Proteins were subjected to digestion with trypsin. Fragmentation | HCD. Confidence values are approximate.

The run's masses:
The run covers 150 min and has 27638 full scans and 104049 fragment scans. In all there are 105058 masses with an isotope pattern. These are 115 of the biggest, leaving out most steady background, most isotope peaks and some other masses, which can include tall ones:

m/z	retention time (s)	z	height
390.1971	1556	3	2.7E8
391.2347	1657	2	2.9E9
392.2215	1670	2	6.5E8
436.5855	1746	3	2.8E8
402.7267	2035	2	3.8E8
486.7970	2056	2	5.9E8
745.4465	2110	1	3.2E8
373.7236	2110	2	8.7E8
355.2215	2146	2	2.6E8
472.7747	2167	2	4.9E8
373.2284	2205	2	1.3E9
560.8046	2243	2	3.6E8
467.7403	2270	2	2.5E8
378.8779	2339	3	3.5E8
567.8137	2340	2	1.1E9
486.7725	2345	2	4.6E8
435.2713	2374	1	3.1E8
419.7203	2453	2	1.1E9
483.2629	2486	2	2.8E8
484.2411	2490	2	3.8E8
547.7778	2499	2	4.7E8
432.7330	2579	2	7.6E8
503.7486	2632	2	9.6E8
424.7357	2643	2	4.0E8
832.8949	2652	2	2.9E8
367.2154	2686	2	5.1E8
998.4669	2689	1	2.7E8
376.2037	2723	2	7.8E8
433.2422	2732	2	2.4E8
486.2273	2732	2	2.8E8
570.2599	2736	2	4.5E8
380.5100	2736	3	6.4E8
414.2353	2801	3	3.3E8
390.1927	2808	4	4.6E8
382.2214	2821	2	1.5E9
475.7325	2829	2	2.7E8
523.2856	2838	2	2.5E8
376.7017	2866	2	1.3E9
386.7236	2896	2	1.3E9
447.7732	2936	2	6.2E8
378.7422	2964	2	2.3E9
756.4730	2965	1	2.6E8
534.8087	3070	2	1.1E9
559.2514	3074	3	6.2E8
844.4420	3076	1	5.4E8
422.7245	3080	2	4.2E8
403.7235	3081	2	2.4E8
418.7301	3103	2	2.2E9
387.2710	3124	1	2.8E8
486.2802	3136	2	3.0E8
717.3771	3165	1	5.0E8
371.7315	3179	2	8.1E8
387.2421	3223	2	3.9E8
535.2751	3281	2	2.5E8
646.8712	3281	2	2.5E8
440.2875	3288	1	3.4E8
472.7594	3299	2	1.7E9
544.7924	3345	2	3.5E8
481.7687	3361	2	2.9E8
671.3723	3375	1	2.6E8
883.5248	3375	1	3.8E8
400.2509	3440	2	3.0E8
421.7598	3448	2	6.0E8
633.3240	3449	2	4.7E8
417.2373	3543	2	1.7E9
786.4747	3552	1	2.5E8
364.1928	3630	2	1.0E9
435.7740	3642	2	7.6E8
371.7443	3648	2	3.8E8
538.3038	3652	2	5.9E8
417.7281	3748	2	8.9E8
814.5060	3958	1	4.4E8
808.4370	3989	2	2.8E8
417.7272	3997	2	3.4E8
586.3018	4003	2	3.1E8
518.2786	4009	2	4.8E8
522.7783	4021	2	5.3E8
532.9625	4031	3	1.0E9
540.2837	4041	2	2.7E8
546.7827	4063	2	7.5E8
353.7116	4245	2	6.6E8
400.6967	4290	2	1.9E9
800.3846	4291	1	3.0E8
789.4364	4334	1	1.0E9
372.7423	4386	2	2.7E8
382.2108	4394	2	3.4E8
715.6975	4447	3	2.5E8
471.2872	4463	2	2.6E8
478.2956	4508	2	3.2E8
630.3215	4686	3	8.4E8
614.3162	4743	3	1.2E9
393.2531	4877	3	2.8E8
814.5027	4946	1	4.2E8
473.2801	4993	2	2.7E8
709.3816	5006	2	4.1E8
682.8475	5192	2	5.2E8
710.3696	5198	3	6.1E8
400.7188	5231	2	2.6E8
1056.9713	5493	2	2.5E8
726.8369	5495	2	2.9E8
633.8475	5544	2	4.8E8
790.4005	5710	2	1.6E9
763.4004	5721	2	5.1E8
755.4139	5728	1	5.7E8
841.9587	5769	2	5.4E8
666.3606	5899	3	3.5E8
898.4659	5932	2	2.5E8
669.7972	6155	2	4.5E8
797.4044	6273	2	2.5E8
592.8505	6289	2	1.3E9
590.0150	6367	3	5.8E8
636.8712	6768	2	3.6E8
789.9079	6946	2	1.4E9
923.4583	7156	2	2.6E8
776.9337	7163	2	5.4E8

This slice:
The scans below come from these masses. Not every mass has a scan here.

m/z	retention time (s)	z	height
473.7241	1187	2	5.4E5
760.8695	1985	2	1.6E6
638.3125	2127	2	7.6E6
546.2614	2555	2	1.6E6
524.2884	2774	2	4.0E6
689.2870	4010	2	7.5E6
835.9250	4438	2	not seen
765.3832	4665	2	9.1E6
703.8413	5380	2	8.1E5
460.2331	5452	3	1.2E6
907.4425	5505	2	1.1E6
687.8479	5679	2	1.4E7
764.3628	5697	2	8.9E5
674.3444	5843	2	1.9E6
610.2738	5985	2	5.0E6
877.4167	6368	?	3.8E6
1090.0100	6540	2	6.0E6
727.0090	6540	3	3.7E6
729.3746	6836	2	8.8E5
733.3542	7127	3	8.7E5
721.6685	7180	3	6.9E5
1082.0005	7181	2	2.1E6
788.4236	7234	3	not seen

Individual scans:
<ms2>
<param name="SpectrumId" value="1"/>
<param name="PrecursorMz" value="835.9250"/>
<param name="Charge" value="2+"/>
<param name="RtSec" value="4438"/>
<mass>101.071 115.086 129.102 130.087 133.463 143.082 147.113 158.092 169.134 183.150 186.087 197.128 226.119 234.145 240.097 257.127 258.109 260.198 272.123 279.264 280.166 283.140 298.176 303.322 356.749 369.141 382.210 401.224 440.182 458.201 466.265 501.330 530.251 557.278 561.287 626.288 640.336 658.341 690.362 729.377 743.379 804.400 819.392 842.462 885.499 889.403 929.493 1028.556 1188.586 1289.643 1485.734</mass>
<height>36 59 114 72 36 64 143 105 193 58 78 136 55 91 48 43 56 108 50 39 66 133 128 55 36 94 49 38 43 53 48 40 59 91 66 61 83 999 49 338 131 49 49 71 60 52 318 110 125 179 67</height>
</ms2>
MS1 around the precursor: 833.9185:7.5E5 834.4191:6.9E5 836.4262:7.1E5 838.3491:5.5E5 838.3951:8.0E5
What it could be:
1. NAPVTC(+57.02)VSIAPPETSK, 99%
Interpreted peaks: 147.113 -> y1, 234.145 -> y2, 561.287 -> y5, 658.341 -> y6, 729.377 -> y7, 842.462 -> y8, 929.493 -> y9, 1028.556 -> y10, 1188.586 -> y11, 1289.643 -> y12, 743.379 -> y14^2, 186.087 -> b2, 283.140 -> b3, 382.210 -> b4, 129.102 -> y1-H2O, 130.087 -> y1-NH3, 640.336 -> y6-H2O, 158.092 -> a2, 169.134 -> internal-PV-CO, 197.128 -> internal-PV, 280.166 -> internal-PVT-H2O, 298.176 -> internal-PVT, 557.278 -> internal-PVTC(+57.02)V

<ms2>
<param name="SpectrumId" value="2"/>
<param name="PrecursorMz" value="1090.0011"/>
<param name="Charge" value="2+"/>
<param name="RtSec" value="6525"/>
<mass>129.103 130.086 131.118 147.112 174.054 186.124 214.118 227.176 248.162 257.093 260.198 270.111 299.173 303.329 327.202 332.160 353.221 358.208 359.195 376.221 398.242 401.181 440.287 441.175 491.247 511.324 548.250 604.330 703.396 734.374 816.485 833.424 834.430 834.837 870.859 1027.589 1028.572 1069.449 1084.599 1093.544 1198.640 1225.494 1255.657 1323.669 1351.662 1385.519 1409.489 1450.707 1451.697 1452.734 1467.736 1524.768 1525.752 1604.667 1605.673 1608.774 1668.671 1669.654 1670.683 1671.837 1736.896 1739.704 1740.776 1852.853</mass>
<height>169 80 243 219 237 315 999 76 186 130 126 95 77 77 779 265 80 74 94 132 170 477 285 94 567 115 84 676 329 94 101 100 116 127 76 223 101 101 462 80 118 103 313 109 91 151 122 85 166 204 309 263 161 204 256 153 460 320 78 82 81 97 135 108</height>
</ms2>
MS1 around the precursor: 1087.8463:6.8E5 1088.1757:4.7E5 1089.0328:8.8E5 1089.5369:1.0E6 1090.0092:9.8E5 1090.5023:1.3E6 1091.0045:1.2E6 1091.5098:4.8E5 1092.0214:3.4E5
What it could be:
1. NVILAPWC(+57.02)GVM(+15.99)EC(+57.02)EEDIK, 90%
Interpreted peaks: 147.112 -> y1, 260.198 -> y2, 1225.494 -> y10, 1385.519 -> y11, 1668.671 -> y13, 834.837 -> y13^2, 1739.704 -> y14, 214.118 -> b2, 327.202 -> b3, 440.287 -> b4, 511.324 -> b5, 129.103 -> y1-H2O, 130.086 -> y1-NH3, 1604.667 -> y13-CH4SO, 1093.544 -> b10-NH3, 1740.776 -> b15-CH4SO, 186.124 -> a2, 1605.673 -> y13-CH4SO+i

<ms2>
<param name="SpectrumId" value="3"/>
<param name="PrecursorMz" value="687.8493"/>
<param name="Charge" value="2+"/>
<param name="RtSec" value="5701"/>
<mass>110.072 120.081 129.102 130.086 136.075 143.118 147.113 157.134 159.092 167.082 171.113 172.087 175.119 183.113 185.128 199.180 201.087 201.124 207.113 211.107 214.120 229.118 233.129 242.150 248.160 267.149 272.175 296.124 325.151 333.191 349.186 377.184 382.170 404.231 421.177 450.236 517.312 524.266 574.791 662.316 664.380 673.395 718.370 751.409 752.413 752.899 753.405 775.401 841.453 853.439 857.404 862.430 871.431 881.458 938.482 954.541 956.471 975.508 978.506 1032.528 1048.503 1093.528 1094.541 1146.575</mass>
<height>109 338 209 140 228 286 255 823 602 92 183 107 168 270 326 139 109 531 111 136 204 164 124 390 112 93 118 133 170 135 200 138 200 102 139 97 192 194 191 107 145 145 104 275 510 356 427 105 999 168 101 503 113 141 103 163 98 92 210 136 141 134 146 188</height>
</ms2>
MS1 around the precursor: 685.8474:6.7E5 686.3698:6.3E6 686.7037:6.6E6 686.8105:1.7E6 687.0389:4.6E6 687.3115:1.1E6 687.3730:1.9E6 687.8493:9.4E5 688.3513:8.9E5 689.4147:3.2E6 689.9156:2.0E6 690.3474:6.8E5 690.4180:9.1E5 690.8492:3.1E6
What it could be:
1. EVNGLSLEEAWK, 99%
Interpreted peaks: 147.113 -> y1, 333.191 -> y2, 404.231 -> y3, 662.316 -> y5, 775.401 -> y6, 862.430 -> y7, 975.508 -> y8, 1032.528 -> y9, 1146.575 -> y10, 229.118 -> b2, 129.102 -> y1-H2O, 130.086 -> y1-NH3, 211.107 -> b2-H2O, 325.151 -> b3-H2O, 382.170 -> b4-H2O, 201.124 -> a2, 159.092 -> imm(W)

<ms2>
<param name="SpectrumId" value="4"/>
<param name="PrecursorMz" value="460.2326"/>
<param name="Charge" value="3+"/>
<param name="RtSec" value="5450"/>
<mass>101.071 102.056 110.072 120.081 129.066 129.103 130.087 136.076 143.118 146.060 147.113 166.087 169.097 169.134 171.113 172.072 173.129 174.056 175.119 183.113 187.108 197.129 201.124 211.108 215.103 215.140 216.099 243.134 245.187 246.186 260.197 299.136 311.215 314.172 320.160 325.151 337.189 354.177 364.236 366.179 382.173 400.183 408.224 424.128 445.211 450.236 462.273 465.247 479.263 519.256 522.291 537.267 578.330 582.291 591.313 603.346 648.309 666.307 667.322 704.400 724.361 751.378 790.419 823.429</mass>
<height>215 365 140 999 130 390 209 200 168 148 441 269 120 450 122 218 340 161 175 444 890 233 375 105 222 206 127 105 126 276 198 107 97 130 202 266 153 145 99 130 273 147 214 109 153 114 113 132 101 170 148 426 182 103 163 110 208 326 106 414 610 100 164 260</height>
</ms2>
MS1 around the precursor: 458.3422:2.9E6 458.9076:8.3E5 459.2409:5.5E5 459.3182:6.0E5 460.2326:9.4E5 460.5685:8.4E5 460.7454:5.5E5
Compared with scan 3, this peptide measures about 3.99 Da heavier. The peaks in common include scan 3's y1. Shifted by that mass: scan 3's y2 to 337.189, y3 to 408.224, y5 to 666.307.
What it could be:
1. EVNGLSLEEAW(+3.99)K, 90%
Interpreted peaks: 147.113 -> y1, 337.189 -> y2, 169.097 -> y2^2, 408.224 -> y3, 537.267 -> y4, 666.307 -> y5, 400.183 -> b4, 129.103 -> y1-H2O, 130.087 -> y1-NH3, 320.160 -> y2-NH3, 519.256 -> y4-H2O, 211.108 -> b2-H2O, 325.151 -> b3-H2O, 382.173 -> b4-H2O, 582.291 -> b6-H2O, 102.056 -> a1, 201.124 -> a2

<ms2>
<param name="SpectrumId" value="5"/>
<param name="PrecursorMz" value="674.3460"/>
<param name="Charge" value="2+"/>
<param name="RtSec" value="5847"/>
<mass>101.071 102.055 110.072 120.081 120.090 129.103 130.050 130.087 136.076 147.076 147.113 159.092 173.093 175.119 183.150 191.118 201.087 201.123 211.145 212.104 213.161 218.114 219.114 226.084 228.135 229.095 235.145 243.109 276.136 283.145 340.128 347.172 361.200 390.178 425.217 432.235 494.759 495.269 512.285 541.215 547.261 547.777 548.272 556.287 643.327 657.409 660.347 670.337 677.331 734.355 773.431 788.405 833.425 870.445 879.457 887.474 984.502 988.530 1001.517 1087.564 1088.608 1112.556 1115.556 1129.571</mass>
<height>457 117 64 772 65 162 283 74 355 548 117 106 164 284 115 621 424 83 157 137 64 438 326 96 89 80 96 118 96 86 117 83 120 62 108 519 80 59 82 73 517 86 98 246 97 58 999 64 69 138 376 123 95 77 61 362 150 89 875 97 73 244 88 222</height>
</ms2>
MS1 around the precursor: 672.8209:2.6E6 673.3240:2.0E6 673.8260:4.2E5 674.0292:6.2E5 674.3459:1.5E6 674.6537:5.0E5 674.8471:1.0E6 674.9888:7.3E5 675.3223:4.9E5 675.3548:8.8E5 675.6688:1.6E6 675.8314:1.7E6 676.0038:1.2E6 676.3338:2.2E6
What it could be:
1. AFQNNIIDAWR, 99%
Interpreted peaks: 175.119 -> y1, 361.200 -> y2, 432.235 -> y3, 547.261 -> y4, 660.347 -> y5, 773.431 -> y6, 887.474 -> y7, 1001.517 -> y8, 1129.571 -> y9, 219.114 -> b2, 347.172 -> b3, 643.327 -> y5-NH3, 870.445 -> y7-NH3, 1112.556 -> y9-NH3, 556.287 -> y9-H2O^2, 670.337 -> b6-H2O, 191.118 -> a2, 228.135 -> internal-NI, 229.095 -> internal-NN, 243.109 -> internal-QN, 276.136 -> internal-FQ, 390.178 -> internal-FQN, 101.071 -> imm(Q), 120.081 -> imm(F), 159.092 -> imm(W)

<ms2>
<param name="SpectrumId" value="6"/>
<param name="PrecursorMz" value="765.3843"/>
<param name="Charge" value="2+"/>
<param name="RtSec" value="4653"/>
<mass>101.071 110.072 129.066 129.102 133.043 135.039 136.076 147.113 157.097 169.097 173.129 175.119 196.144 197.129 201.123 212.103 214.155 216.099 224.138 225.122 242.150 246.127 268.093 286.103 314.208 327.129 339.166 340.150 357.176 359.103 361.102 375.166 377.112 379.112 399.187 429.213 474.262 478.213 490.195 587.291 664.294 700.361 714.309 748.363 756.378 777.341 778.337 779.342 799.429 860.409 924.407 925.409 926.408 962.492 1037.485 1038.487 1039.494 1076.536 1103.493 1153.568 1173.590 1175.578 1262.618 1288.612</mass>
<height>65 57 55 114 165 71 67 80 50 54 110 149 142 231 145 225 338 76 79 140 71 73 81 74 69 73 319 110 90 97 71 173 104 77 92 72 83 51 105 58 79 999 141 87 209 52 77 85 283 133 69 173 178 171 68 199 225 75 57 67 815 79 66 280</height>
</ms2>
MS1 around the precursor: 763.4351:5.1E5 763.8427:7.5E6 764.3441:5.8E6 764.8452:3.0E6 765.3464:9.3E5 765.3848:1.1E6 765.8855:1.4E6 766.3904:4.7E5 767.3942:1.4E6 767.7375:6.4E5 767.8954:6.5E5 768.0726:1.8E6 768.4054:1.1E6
What it could be:
1. QIDPNYVPEAVER, 99%
Interpreted peaks: 175.119 -> y1, 474.262 -> y4, 700.361 -> y6, 799.429 -> y7, 962.492 -> y8, 1076.536 -> y9, 1173.590 -> y10, 1288.612 -> y11, 242.150 -> b2, 357.176 -> b3, 224.138 -> b2-H2O, 225.122 -> b2-NH3, 339.166 -> b3-H2O, 340.150 -> b3-NH3, 714.309 -> b6-NH3, 1038.487 -> b9-H2O, 101.071 -> a1, 214.155 -> a2, 756.378 -> precursor-H2O^2, 197.129 -> internal-VP, 212.103 -> internal-PN, 327.129 -> internal-DPN, 375.166 -> internal-PNY, 490.195 -> internal-DPNY, 136.076 -> imm(Y), 1039.494 -> b9-H2O+i

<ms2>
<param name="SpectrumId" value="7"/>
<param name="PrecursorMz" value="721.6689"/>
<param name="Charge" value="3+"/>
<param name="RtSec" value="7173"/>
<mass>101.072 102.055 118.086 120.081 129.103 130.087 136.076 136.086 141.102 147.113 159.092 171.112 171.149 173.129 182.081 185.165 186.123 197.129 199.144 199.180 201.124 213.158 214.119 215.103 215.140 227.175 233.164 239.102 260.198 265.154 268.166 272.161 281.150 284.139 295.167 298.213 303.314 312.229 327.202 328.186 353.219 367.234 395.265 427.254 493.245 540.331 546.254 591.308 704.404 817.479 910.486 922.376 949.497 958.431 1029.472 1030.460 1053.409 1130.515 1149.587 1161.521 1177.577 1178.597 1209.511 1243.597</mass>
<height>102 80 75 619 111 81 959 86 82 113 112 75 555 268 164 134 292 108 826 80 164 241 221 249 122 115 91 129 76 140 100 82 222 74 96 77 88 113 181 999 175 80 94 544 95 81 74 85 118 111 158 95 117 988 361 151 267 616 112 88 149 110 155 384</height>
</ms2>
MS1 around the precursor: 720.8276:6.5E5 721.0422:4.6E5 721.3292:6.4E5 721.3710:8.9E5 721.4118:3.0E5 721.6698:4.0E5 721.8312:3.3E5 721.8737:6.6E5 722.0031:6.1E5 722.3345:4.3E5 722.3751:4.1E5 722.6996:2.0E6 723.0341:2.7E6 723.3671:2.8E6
Compared with scan 2, the neutral mass is about 16.00 Da lighter. Recurring here: scan 2's b2, b3, y1 and y2. Shifted by that mass: scan 2's y10 to 1209.511.
What it could be:
1. NVILAPWC(+57.02)GVMEC(+57.02)EEDIK, 90%
Interpreted peaks: 147.113 -> y1, 260.198 -> y2, 922.376 -> y7, 1053.409 -> y8, 1209.511 -> y10, 214.119 -> b2, 327.202 -> b3, 129.103 -> y1-H2O, 130.087 -> y1-NH3, 186.123 -> a2, 102.055 -> imm(E), 159.092 -> imm(W)

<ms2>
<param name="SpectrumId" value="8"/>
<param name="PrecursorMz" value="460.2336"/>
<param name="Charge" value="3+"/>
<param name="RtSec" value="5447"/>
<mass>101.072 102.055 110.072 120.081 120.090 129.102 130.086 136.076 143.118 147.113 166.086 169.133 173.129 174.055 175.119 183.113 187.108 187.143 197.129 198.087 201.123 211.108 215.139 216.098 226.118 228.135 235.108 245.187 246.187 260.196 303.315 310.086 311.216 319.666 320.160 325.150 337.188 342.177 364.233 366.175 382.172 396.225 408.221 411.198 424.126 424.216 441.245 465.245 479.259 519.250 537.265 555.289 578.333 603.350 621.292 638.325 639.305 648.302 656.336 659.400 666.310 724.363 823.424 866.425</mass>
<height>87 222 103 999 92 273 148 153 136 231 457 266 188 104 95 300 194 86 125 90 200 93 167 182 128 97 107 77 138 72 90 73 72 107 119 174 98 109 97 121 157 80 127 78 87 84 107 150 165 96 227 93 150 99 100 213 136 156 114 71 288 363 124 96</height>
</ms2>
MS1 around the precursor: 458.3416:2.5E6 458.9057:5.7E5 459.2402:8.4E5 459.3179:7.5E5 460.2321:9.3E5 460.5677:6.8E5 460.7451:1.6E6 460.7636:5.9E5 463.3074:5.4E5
Same precursor as scan 4 and at about the same time. Recurring here: scan 4's y1, y2, y3, y4 and y5.
What it could be:
1. EVNGLSLEEAW(+3.99)K, 90%
Interpreted peaks: 147.113 -> y1, 337.188 -> y2, 408.221 -> y3, 537.265 -> y4, 666.310 -> y5, 866.425 -> y7, 129.102 -> y1-H2O, 130.086 -> y1-NH3, 320.160 -> y2-NH3, 519.250 -> y4-H2O, 648.302 -> y5-H2O, 211.108 -> b2-H2O, 325.150 -> b3-H2O, 382.172 -> b4-H2O, 102.055 -> a1, 201.123 -> a2

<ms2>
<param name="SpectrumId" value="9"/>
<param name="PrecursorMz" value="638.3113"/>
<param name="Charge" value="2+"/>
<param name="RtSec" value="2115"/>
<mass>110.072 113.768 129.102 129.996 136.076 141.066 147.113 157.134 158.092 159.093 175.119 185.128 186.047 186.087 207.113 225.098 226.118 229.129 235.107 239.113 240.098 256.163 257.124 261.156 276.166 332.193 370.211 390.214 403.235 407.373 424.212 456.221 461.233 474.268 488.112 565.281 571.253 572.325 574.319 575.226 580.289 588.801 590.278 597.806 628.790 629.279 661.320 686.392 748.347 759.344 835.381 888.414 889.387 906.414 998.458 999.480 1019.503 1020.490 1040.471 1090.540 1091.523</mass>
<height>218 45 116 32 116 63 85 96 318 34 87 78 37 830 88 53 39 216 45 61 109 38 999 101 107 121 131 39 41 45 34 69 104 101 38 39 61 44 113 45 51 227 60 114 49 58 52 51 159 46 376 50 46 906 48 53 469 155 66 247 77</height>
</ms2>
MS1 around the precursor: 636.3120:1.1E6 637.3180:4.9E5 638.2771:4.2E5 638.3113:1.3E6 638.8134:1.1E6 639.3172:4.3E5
What it could be:
1. NAAIASSAEEANK, 99%
Interpreted peaks: 147.113 -> y1, 261.156 -> y2, 332.193 -> y3, 461.233 -> y4, 590.278 -> y5, 661.320 -> y6, 748.347 -> y7, 835.381 -> y8, 906.414 -> y9, 1019.503 -> y10, 1090.540 -> y11, 186.087 -> b2, 257.124 -> b3, 370.211 -> b4, 129.102 -> y1-H2O, 888.414 -> y9-H2O, 889.387 -> y9-NH3, 239.113 -> b3-H2O, 240.098 -> b3-NH3, 158.092 -> a2, 229.129 -> a3, 157.134 -> internal-AI-CO, 185.128 -> internal-AI

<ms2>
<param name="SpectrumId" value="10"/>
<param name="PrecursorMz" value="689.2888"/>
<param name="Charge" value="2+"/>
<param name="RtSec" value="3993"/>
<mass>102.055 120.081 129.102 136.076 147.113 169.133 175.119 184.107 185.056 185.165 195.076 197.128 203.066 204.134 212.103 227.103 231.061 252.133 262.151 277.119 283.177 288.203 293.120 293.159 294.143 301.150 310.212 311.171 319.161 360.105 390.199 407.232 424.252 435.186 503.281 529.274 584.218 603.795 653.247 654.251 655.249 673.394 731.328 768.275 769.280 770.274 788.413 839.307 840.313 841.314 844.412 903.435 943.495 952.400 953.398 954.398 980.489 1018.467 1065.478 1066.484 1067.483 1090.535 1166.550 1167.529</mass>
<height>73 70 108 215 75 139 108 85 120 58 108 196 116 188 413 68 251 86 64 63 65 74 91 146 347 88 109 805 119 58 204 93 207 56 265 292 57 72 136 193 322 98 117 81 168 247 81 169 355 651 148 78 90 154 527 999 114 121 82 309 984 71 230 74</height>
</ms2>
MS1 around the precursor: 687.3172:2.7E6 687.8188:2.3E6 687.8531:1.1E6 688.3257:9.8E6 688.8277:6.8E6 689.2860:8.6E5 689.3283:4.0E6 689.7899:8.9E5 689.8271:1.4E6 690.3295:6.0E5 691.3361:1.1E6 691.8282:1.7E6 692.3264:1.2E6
What it could be:
1. DDEDDDGILADGK, 90%
Interpreted peaks: 147.113 -> y1, 204.134 -> y2, 319.161 -> y3, 390.199 -> y4, 503.281 -> y5, 673.394 -> y7, 788.413 -> y8, 903.435 -> y9, 1018.467 -> y10, 231.061 -> b2, 360.105 -> b3, 129.102 -> y1-H2O, 301.150 -> y3-H2O, 203.066 -> a2, 102.055 -> imm(E)

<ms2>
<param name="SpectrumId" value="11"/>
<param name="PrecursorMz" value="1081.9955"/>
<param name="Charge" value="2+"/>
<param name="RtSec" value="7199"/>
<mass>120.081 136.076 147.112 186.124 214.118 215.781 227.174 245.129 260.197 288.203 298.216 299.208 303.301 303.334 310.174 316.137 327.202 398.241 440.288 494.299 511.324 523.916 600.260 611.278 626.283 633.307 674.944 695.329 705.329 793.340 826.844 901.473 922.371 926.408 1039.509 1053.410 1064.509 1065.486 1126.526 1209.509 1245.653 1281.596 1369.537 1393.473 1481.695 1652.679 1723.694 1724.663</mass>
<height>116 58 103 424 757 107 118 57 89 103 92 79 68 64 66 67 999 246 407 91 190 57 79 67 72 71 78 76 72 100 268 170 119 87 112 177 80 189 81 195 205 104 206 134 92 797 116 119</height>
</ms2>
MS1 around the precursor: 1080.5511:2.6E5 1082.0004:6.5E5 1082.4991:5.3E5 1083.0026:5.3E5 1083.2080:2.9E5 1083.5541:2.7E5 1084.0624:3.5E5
Same neutral mass as scan 7, in a different charge state and at about the same time. Recurring here: scan 7's b2, b3, y1, y2, y7, y8 and y10.
What it could be:
1. NVILAPWC(+57.02)GVMEC(+57.02)EEDIK, 99%
Interpreted peaks: 147.112 -> y1, 260.197 -> y2, 633.307 -> y5, 793.340 -> y6, 922.371 -> y7, 1053.410 -> y8, 1209.509 -> y10, 1369.537 -> y11, 1652.679 -> y13, 826.844 -> y13^2, 1723.694 -> y14, 214.118 -> b2, 327.202 -> b3, 440.288 -> b4, 511.324 -> b5, 310.174 -> b3-NH3, 494.299 -> b5-NH3, 186.124 -> a2, 299.208 -> a3, 227.174 -> internal-IL, 600.260 -> internal-PWC(+57.02)GV

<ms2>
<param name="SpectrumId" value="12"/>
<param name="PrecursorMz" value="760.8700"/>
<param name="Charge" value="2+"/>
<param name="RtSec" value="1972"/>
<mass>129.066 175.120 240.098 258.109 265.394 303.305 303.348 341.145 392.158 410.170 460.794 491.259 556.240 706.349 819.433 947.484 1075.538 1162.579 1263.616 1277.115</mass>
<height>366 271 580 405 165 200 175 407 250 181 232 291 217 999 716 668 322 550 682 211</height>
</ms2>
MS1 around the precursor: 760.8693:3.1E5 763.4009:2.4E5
What it could be:
1. EQTSQQLSQSTQR, 99%
Interpreted peaks: 175.120 -> y1, 491.259 -> y4, 706.349 -> y6, 819.433 -> y7, 947.484 -> y8, 1075.538 -> y9, 1162.579 -> y10, 1263.616 -> y11, 258.109 -> b2, 240.098 -> b2-H2O, 341.145 -> b3-H2O, 556.240 -> b5-H2O

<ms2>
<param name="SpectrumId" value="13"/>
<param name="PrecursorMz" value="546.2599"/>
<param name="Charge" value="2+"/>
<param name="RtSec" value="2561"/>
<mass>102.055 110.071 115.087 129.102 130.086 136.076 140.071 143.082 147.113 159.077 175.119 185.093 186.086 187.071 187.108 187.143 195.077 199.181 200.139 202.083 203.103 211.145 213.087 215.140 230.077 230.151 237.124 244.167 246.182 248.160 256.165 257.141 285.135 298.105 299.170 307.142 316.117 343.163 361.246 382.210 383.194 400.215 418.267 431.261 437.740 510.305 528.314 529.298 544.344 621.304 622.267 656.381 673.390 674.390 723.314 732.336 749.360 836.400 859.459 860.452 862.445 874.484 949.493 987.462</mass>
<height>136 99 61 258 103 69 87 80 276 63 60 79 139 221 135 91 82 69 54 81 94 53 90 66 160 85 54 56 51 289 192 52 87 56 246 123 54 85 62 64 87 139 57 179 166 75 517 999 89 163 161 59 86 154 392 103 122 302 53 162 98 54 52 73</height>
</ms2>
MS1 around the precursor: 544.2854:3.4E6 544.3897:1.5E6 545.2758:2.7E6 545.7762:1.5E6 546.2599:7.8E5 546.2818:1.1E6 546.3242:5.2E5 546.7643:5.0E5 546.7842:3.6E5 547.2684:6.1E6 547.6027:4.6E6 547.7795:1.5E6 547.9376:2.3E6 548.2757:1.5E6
What it could be:
1. NDLQSNIC(+57.02)K, 99%
Interpreted peaks: 147.113 -> y1, 307.142 -> y2, 621.304 -> y5, 749.360 -> y6, 862.445 -> y7, 230.077 -> b2, 343.163 -> b3, 129.102 -> y1-H2O, 130.086 -> y1-NH3, 732.336 -> y6-NH3, 202.083 -> a2

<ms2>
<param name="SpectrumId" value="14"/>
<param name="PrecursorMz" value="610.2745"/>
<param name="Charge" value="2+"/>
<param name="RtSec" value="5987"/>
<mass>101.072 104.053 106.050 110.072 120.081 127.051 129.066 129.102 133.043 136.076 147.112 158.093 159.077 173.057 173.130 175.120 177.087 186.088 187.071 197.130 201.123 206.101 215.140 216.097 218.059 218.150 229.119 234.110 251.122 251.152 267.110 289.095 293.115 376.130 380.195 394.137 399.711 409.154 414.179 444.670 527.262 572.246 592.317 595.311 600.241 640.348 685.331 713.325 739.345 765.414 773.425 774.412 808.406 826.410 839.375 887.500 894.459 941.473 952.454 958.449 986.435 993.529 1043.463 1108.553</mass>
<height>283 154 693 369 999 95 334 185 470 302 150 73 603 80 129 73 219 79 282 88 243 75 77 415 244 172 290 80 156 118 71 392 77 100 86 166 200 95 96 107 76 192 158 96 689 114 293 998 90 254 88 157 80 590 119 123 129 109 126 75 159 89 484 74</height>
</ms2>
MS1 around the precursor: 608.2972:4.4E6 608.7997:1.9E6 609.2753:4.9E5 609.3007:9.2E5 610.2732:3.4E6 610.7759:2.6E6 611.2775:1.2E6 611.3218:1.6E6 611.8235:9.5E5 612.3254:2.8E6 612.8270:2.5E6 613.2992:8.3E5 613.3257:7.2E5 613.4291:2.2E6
What it could be:
1. DAFEHLLC(+57.02)GAS, 99%
Interpreted peaks: 106.050 -> y1, 177.087 -> y2, 234.110 -> y3, 394.137 -> y4, 187.071 -> b2, 600.241 -> b5, 713.325 -> b6, 826.410 -> b7, 986.435 -> b8, 1043.463 -> b9, 216.097 -> y3-H2O, 376.130 -> y4-H2O, 808.406 -> b7-H2O, 159.077 -> a2, 572.246 -> a5, 685.331 -> a6, 958.449 -> a8, 101.072 -> internal-GA-CO, 129.066 -> internal-GA, 218.059 -> internal-C(+57.02)G, 251.152 -> internal-HL, 267.110 -> internal-EH, 289.095 -> internal-C(+57.02)GA, 380.195 -> internal-EHL, 414.179 -> internal-FEH, 527.262 -> internal-FEHL, 110.072 -> imm(H), 120.081 -> imm(F), 133.043 -> imm(C(cam))

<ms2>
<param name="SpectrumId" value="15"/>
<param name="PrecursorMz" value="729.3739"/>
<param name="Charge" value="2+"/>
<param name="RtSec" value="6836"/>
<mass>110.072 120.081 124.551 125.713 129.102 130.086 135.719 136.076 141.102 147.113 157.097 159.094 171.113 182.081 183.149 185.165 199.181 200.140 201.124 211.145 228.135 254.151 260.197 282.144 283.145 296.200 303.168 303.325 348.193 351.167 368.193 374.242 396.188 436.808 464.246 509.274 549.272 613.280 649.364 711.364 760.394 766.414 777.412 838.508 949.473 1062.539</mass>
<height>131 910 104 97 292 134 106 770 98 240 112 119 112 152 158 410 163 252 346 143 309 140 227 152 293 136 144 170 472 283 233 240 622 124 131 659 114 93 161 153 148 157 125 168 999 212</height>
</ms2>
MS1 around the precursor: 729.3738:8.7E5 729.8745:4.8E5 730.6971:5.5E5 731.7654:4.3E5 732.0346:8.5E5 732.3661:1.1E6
What it could be:
1. (-17.03)-QGLNLGDQFQNLK, 99%
Interpreted peaks: 147.113 -> y1, 260.197 -> y2, 374.242 -> y3, 649.364 -> y5, 777.412 -> y6, 949.473 -> y8, 1062.539 -> y9, 282.144 -> b3, 396.188 -> b4, 509.274 -> b5, 129.102 -> y1-H2O, 130.086 -> y1-NH3, 760.394 -> y6-NH3, 549.272 -> b6-NH3, 254.151 -> a3, 368.193 -> a4, 171.113 -> internal-GL, 200.140 -> internal-LN-CO, 228.135 -> internal-LN, 120.081 -> imm(F)

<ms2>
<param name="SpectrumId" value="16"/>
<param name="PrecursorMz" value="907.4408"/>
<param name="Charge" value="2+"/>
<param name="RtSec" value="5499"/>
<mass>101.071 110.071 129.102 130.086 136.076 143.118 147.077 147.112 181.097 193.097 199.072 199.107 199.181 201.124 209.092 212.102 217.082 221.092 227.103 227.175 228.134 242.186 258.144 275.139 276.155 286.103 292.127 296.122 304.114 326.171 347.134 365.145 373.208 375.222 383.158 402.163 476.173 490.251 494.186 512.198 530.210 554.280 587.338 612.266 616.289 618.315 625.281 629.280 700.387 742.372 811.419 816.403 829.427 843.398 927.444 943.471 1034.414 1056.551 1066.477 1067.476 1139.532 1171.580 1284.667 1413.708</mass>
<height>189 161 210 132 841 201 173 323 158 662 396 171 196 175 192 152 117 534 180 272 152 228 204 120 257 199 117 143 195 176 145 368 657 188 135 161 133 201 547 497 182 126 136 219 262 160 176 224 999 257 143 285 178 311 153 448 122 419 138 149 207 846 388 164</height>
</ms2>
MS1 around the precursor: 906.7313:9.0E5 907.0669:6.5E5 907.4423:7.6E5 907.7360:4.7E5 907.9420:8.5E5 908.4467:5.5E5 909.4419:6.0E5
What it could be:
1. EPSSEIDLNEPLDVEK, 99%
Interpreted peaks: 147.112 -> y1, 276.155 -> y2, 375.222 -> y3, 490.251 -> y4, 700.387 -> y6, 829.427 -> y7, 943.471 -> y8, 1056.551 -> y9, 1171.580 -> y10, 1284.667 -> y11, 1413.708 -> y12, 227.103 -> b2, 530.210 -> b5, 129.102 -> y1-H2O, 130.086 -> y1-NH3, 258.144 -> y2-H2O, 811.419 -> y7-H2O, 209.092 -> b2-H2O, 296.122 -> b3-H2O, 383.158 -> b4-H2O, 512.198 -> b5-H2O, 625.281 -> b6-H2O, 199.107 -> a2, 199.072 -> internal-SE-H2O, 217.082 -> internal-SE, 228.134 -> internal-LN, 286.103 -> internal-SSE-H2O, 304.114 -> internal-SSE, 326.171 -> internal-PLD, 554.280 -> internal-PLDVE, 629.280 -> internal-PSSEID

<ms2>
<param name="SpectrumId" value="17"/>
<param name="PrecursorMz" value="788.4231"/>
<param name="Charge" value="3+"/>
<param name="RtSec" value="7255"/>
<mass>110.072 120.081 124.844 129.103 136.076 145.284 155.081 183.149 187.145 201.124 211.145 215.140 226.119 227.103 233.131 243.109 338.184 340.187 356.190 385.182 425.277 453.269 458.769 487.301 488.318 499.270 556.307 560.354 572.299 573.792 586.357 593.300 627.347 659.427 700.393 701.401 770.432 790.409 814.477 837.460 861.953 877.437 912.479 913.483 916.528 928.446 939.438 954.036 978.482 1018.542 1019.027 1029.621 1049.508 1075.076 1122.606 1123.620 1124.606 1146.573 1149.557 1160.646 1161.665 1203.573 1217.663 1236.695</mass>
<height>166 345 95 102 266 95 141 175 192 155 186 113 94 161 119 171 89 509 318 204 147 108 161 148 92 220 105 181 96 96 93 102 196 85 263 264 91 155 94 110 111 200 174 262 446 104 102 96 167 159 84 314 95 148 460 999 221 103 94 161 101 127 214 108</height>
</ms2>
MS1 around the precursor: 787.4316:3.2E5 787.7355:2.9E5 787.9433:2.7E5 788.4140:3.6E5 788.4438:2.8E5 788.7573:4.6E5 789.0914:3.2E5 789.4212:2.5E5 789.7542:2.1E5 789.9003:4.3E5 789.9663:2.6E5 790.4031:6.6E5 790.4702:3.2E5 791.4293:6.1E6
What it could be:
1. VPIHIVQELMGPATSYASIHSL, 99%
Interpreted peaks: 356.190 -> y3, 556.307 -> y5, 627.347 -> y6, 790.409 -> y7, 877.437 -> y8, 978.482 -> y9, 1049.508 -> y10, 1146.573 -> y11, 573.792 -> y11^2, 560.354 -> b5, 659.427 -> b6, 916.528 -> b8, 458.769 -> b8^2, 1029.621 -> b9, 1160.646 -> b10, 1217.663 -> b11, 201.124 -> y2-H2O, 338.184 -> y3-H2O, 593.300 -> y12-H2O^2, 1019.027 -> y19-NH3^2, 1075.076 -> y20-H2O^2, 226.119 -> internal-GPA, 110.072 -> imm(H), 136.076 -> imm(Y)

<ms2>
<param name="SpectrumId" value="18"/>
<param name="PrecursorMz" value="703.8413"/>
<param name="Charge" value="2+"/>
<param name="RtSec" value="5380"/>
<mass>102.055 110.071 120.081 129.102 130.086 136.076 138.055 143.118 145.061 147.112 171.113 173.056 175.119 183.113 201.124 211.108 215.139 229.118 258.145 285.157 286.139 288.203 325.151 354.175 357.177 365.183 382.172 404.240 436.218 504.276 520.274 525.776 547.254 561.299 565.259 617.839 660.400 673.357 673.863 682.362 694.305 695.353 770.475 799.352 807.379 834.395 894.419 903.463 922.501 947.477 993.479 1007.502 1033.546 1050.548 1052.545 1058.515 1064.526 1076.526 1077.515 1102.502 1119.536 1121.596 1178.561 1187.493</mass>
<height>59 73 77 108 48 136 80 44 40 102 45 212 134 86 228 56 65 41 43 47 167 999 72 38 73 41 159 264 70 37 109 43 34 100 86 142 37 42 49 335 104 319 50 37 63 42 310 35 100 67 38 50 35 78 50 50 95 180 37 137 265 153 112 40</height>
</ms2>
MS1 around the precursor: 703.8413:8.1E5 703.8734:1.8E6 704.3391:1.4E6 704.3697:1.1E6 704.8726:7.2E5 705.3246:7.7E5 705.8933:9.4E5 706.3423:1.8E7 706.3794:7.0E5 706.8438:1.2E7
Relative to scan 3, the neutral mass is about 31.98 Da heavier. The peaks in common include that scan's b2 and y1. Shifted by that mass: that scan's y2 to 365.183, y3 to 436.218, y5 to 694.305, y6 to 807.379, y7 to 894.419.
What it could be:
1. EVNGLSLEEAW(+31.99)K, 90%
Interpreted peaks: 147.112 -> y1, 365.183 -> y2, 436.218 -> y3, 565.259 -> y4, 694.305 -> y5, 807.379 -> y6, 894.419 -> y7, 1007.502 -> y8, 1064.526 -> y9, 1178.561 -> y10, 229.118 -> b2, 129.102 -> y1-H2O, 130.086 -> y1-NH3, 547.254 -> y4-H2O, 211.108 -> b2-H2O, 325.151 -> b3-H2O, 382.172 -> b4-H2O, 102.055 -> a1, 201.124 -> a2, 258.145 -> internal-GLS, 285.157 -> internal-NGL

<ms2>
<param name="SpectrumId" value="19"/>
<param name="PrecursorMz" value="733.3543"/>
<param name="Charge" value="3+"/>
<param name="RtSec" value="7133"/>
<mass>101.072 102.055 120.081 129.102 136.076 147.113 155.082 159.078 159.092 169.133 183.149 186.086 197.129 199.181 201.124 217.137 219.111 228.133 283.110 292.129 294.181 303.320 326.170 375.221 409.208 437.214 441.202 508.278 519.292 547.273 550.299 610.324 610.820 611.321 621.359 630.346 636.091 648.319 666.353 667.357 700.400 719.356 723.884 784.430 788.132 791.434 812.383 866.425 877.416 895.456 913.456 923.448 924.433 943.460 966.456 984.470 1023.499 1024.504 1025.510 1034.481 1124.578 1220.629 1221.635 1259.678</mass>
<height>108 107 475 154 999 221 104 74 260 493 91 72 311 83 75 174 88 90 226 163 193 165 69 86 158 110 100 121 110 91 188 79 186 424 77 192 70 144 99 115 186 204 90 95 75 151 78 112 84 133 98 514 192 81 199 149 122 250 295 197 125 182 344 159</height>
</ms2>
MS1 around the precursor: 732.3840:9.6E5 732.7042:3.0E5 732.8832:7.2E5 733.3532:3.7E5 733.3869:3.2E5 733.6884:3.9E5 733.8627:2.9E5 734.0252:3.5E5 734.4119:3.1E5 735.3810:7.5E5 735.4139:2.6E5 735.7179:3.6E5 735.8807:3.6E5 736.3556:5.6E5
What it could be:
1. N(+0.98)HIALFDTAYQGFATGDLDK, 98%
Interpreted peaks: 147.113 -> y1, 375.221 -> y3, 547.273 -> y5, 648.319 -> y6, 719.356 -> y7, 866.425 -> y8, 923.448 -> y9, 437.214 -> b4, 219.111 -> b4^2, 550.299 -> b5, 812.383 -> b7, 984.470 -> b9, 129.102 -> y1-H2O, 1034.481 -> y10-NH3, 966.456 -> b9-H2O, 101.072 -> imm(Q), 120.081 -> imm(F), 136.076 -> imm(Y)

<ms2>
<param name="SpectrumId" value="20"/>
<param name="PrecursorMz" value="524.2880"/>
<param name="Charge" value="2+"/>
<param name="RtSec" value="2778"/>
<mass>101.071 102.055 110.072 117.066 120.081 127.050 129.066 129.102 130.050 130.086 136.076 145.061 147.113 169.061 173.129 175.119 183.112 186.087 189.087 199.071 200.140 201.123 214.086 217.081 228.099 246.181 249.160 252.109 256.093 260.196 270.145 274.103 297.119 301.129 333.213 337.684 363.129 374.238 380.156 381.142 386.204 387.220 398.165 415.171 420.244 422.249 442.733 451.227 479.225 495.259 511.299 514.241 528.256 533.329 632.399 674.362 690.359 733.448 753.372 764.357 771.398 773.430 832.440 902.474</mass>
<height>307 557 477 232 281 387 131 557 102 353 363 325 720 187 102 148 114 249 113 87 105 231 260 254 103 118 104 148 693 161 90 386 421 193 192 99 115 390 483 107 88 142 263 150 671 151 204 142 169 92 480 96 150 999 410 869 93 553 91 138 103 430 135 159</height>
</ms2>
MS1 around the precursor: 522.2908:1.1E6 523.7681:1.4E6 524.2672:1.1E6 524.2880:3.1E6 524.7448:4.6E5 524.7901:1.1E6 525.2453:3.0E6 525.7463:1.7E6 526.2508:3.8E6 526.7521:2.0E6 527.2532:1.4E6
What it could be:
1. EGQTVISSVK, 99%
Interpreted peaks: 147.113 -> y1, 246.181 -> y2, 333.213 -> y3, 420.244 -> y4, 533.329 -> y5, 632.399 -> y6, 733.448 -> y7, 129.102 -> y1-H2O, 130.086 -> y1-NH3, 422.249 -> y8-H2O^2, 169.061 -> b2-H2O, 297.119 -> b3-H2O, 398.165 -> b4-H2O, 102.055 -> a1, 386.204 -> internal-GQTV, 387.220 -> internal-VISS, 101.071 -> imm(Q)

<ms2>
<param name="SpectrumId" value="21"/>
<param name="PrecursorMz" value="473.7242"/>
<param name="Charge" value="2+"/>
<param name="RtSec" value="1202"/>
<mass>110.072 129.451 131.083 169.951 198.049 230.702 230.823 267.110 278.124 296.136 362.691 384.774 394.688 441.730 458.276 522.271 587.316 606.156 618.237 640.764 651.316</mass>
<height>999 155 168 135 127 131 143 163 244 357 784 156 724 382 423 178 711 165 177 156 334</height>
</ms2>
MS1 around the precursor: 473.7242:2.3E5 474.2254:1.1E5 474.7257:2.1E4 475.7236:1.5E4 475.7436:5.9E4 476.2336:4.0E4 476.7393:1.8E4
What it could be:
1. SAHELSM(+15.99)R, 90%
Interpreted peaks: 522.271 -> y4, 651.316 -> y5, 394.688 -> y6^2, 296.136 -> b3, 458.276 -> y4-CH4SO, 587.316 -> y5-CH4SO, 362.691 -> y6-CH4SO^2, 278.124 -> b3-H2O, 131.083 -> a2, 267.110 -> internal-HE, 110.072 -> imm(H)

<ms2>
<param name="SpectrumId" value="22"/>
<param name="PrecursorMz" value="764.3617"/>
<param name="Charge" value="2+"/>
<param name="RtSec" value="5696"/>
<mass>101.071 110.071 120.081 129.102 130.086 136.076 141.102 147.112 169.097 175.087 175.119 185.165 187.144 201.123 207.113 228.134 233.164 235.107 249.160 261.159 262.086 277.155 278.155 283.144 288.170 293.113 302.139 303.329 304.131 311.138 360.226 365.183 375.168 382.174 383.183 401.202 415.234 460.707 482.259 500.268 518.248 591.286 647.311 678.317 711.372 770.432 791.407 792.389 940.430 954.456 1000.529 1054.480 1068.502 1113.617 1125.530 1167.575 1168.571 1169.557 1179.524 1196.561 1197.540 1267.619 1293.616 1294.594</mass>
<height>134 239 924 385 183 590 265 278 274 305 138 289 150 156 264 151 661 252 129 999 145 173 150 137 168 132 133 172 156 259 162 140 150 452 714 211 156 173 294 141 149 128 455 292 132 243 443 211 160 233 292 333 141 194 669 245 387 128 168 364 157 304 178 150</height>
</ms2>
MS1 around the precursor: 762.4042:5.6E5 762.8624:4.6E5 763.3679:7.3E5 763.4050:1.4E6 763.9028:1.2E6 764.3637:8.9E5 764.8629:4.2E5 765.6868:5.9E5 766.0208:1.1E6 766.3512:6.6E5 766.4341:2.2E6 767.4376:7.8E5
What it could be:
1. FSPAGNYLSTWER, 99%
Interpreted peaks: 175.119 -> y1, 591.286 -> y4, 678.317 -> y5, 791.407 -> y6, 954.456 -> y7, 1068.502 -> y8, 1125.530 -> y9, 1196.561 -> y10, 1293.616 -> y11, 647.311 -> y11^2, 235.107 -> b2, 1179.524 -> y10-NH3, 207.113 -> a2, 120.081 -> imm(F), 136.076 -> imm(Y)

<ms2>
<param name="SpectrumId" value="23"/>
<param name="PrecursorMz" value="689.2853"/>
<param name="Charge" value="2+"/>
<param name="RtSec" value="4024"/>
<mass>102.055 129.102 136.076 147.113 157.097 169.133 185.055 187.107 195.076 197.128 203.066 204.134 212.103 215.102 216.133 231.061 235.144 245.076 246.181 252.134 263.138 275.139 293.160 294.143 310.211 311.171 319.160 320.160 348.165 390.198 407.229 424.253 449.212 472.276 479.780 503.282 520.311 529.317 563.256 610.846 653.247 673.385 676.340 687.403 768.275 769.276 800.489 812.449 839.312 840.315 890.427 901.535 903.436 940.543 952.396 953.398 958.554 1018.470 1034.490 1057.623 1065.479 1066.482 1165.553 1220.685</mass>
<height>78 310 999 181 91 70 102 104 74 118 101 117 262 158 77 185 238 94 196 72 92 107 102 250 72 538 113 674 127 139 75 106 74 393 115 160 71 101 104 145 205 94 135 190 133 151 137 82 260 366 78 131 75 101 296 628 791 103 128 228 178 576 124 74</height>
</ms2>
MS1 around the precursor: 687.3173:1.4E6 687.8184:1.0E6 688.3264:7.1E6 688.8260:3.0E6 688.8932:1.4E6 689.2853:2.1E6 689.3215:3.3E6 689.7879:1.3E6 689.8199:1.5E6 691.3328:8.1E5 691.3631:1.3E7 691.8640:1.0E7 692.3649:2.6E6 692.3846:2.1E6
The same precursor as scan 10. The peaks in common include scan 10's y1, y2, y3, y4, y5, y7, y9 and y10.
What it could be:
1. DDEDDDGILADGK, 90%
Interpreted peaks: 147.113 -> y1, 204.134 -> y2, 319.160 -> y3, 390.198 -> y4, 503.282 -> y5, 673.385 -> y7, 903.436 -> y9, 1018.470 -> y10, 231.061 -> b2, 129.102 -> y1-H2O, 187.107 -> y2-NH3, 203.066 -> a2, 102.055 -> imm(E)

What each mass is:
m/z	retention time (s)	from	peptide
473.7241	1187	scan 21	SAHELSM(+15.99)R
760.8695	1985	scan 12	EQTSQQLSQSTQR
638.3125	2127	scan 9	NAAIASSAEEANK
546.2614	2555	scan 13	NDLQSNIC(+57.02)K
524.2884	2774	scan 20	EGQTVISSVK
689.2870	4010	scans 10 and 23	DDEDDDGILADGK
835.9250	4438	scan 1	NAPVTC(+57.02)VSIAPPETSK
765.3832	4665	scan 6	QIDPNYVPEAVER
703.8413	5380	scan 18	EVNGLSLEEAW(+31.99)K
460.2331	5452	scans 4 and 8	EVNGLSLEEAW(+3.99)K
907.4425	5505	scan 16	EPSSEIDLNEPLDVEK
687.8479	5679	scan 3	EVNGLSLEEAWK
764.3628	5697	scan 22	FSPAGNYLSTWER
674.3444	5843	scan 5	AFQNNIIDAWR
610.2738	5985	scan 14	DAFEHLLC(+57.02)GAS
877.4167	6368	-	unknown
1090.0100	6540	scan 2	NVILAPWC(+57.02)GVM(+15.99)EC(+57.02)EEDIK
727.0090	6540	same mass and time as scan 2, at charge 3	NVILAPWC(+57.02)GVM(+15.99)EC(+57.02)EEDIK
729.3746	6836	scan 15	(-17.03)-QGLNLGDQFQNLK
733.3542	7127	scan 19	N(+0.98)HIALFDTAYQGFATGDLDK
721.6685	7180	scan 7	NVILAPWC(+57.02)GVMEC(+57.02)EEDIK
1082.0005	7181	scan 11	NVILAPWC(+57.02)GVMEC(+57.02)EEDIK
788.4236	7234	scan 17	VPIHIVQELMGPATSYASIHSL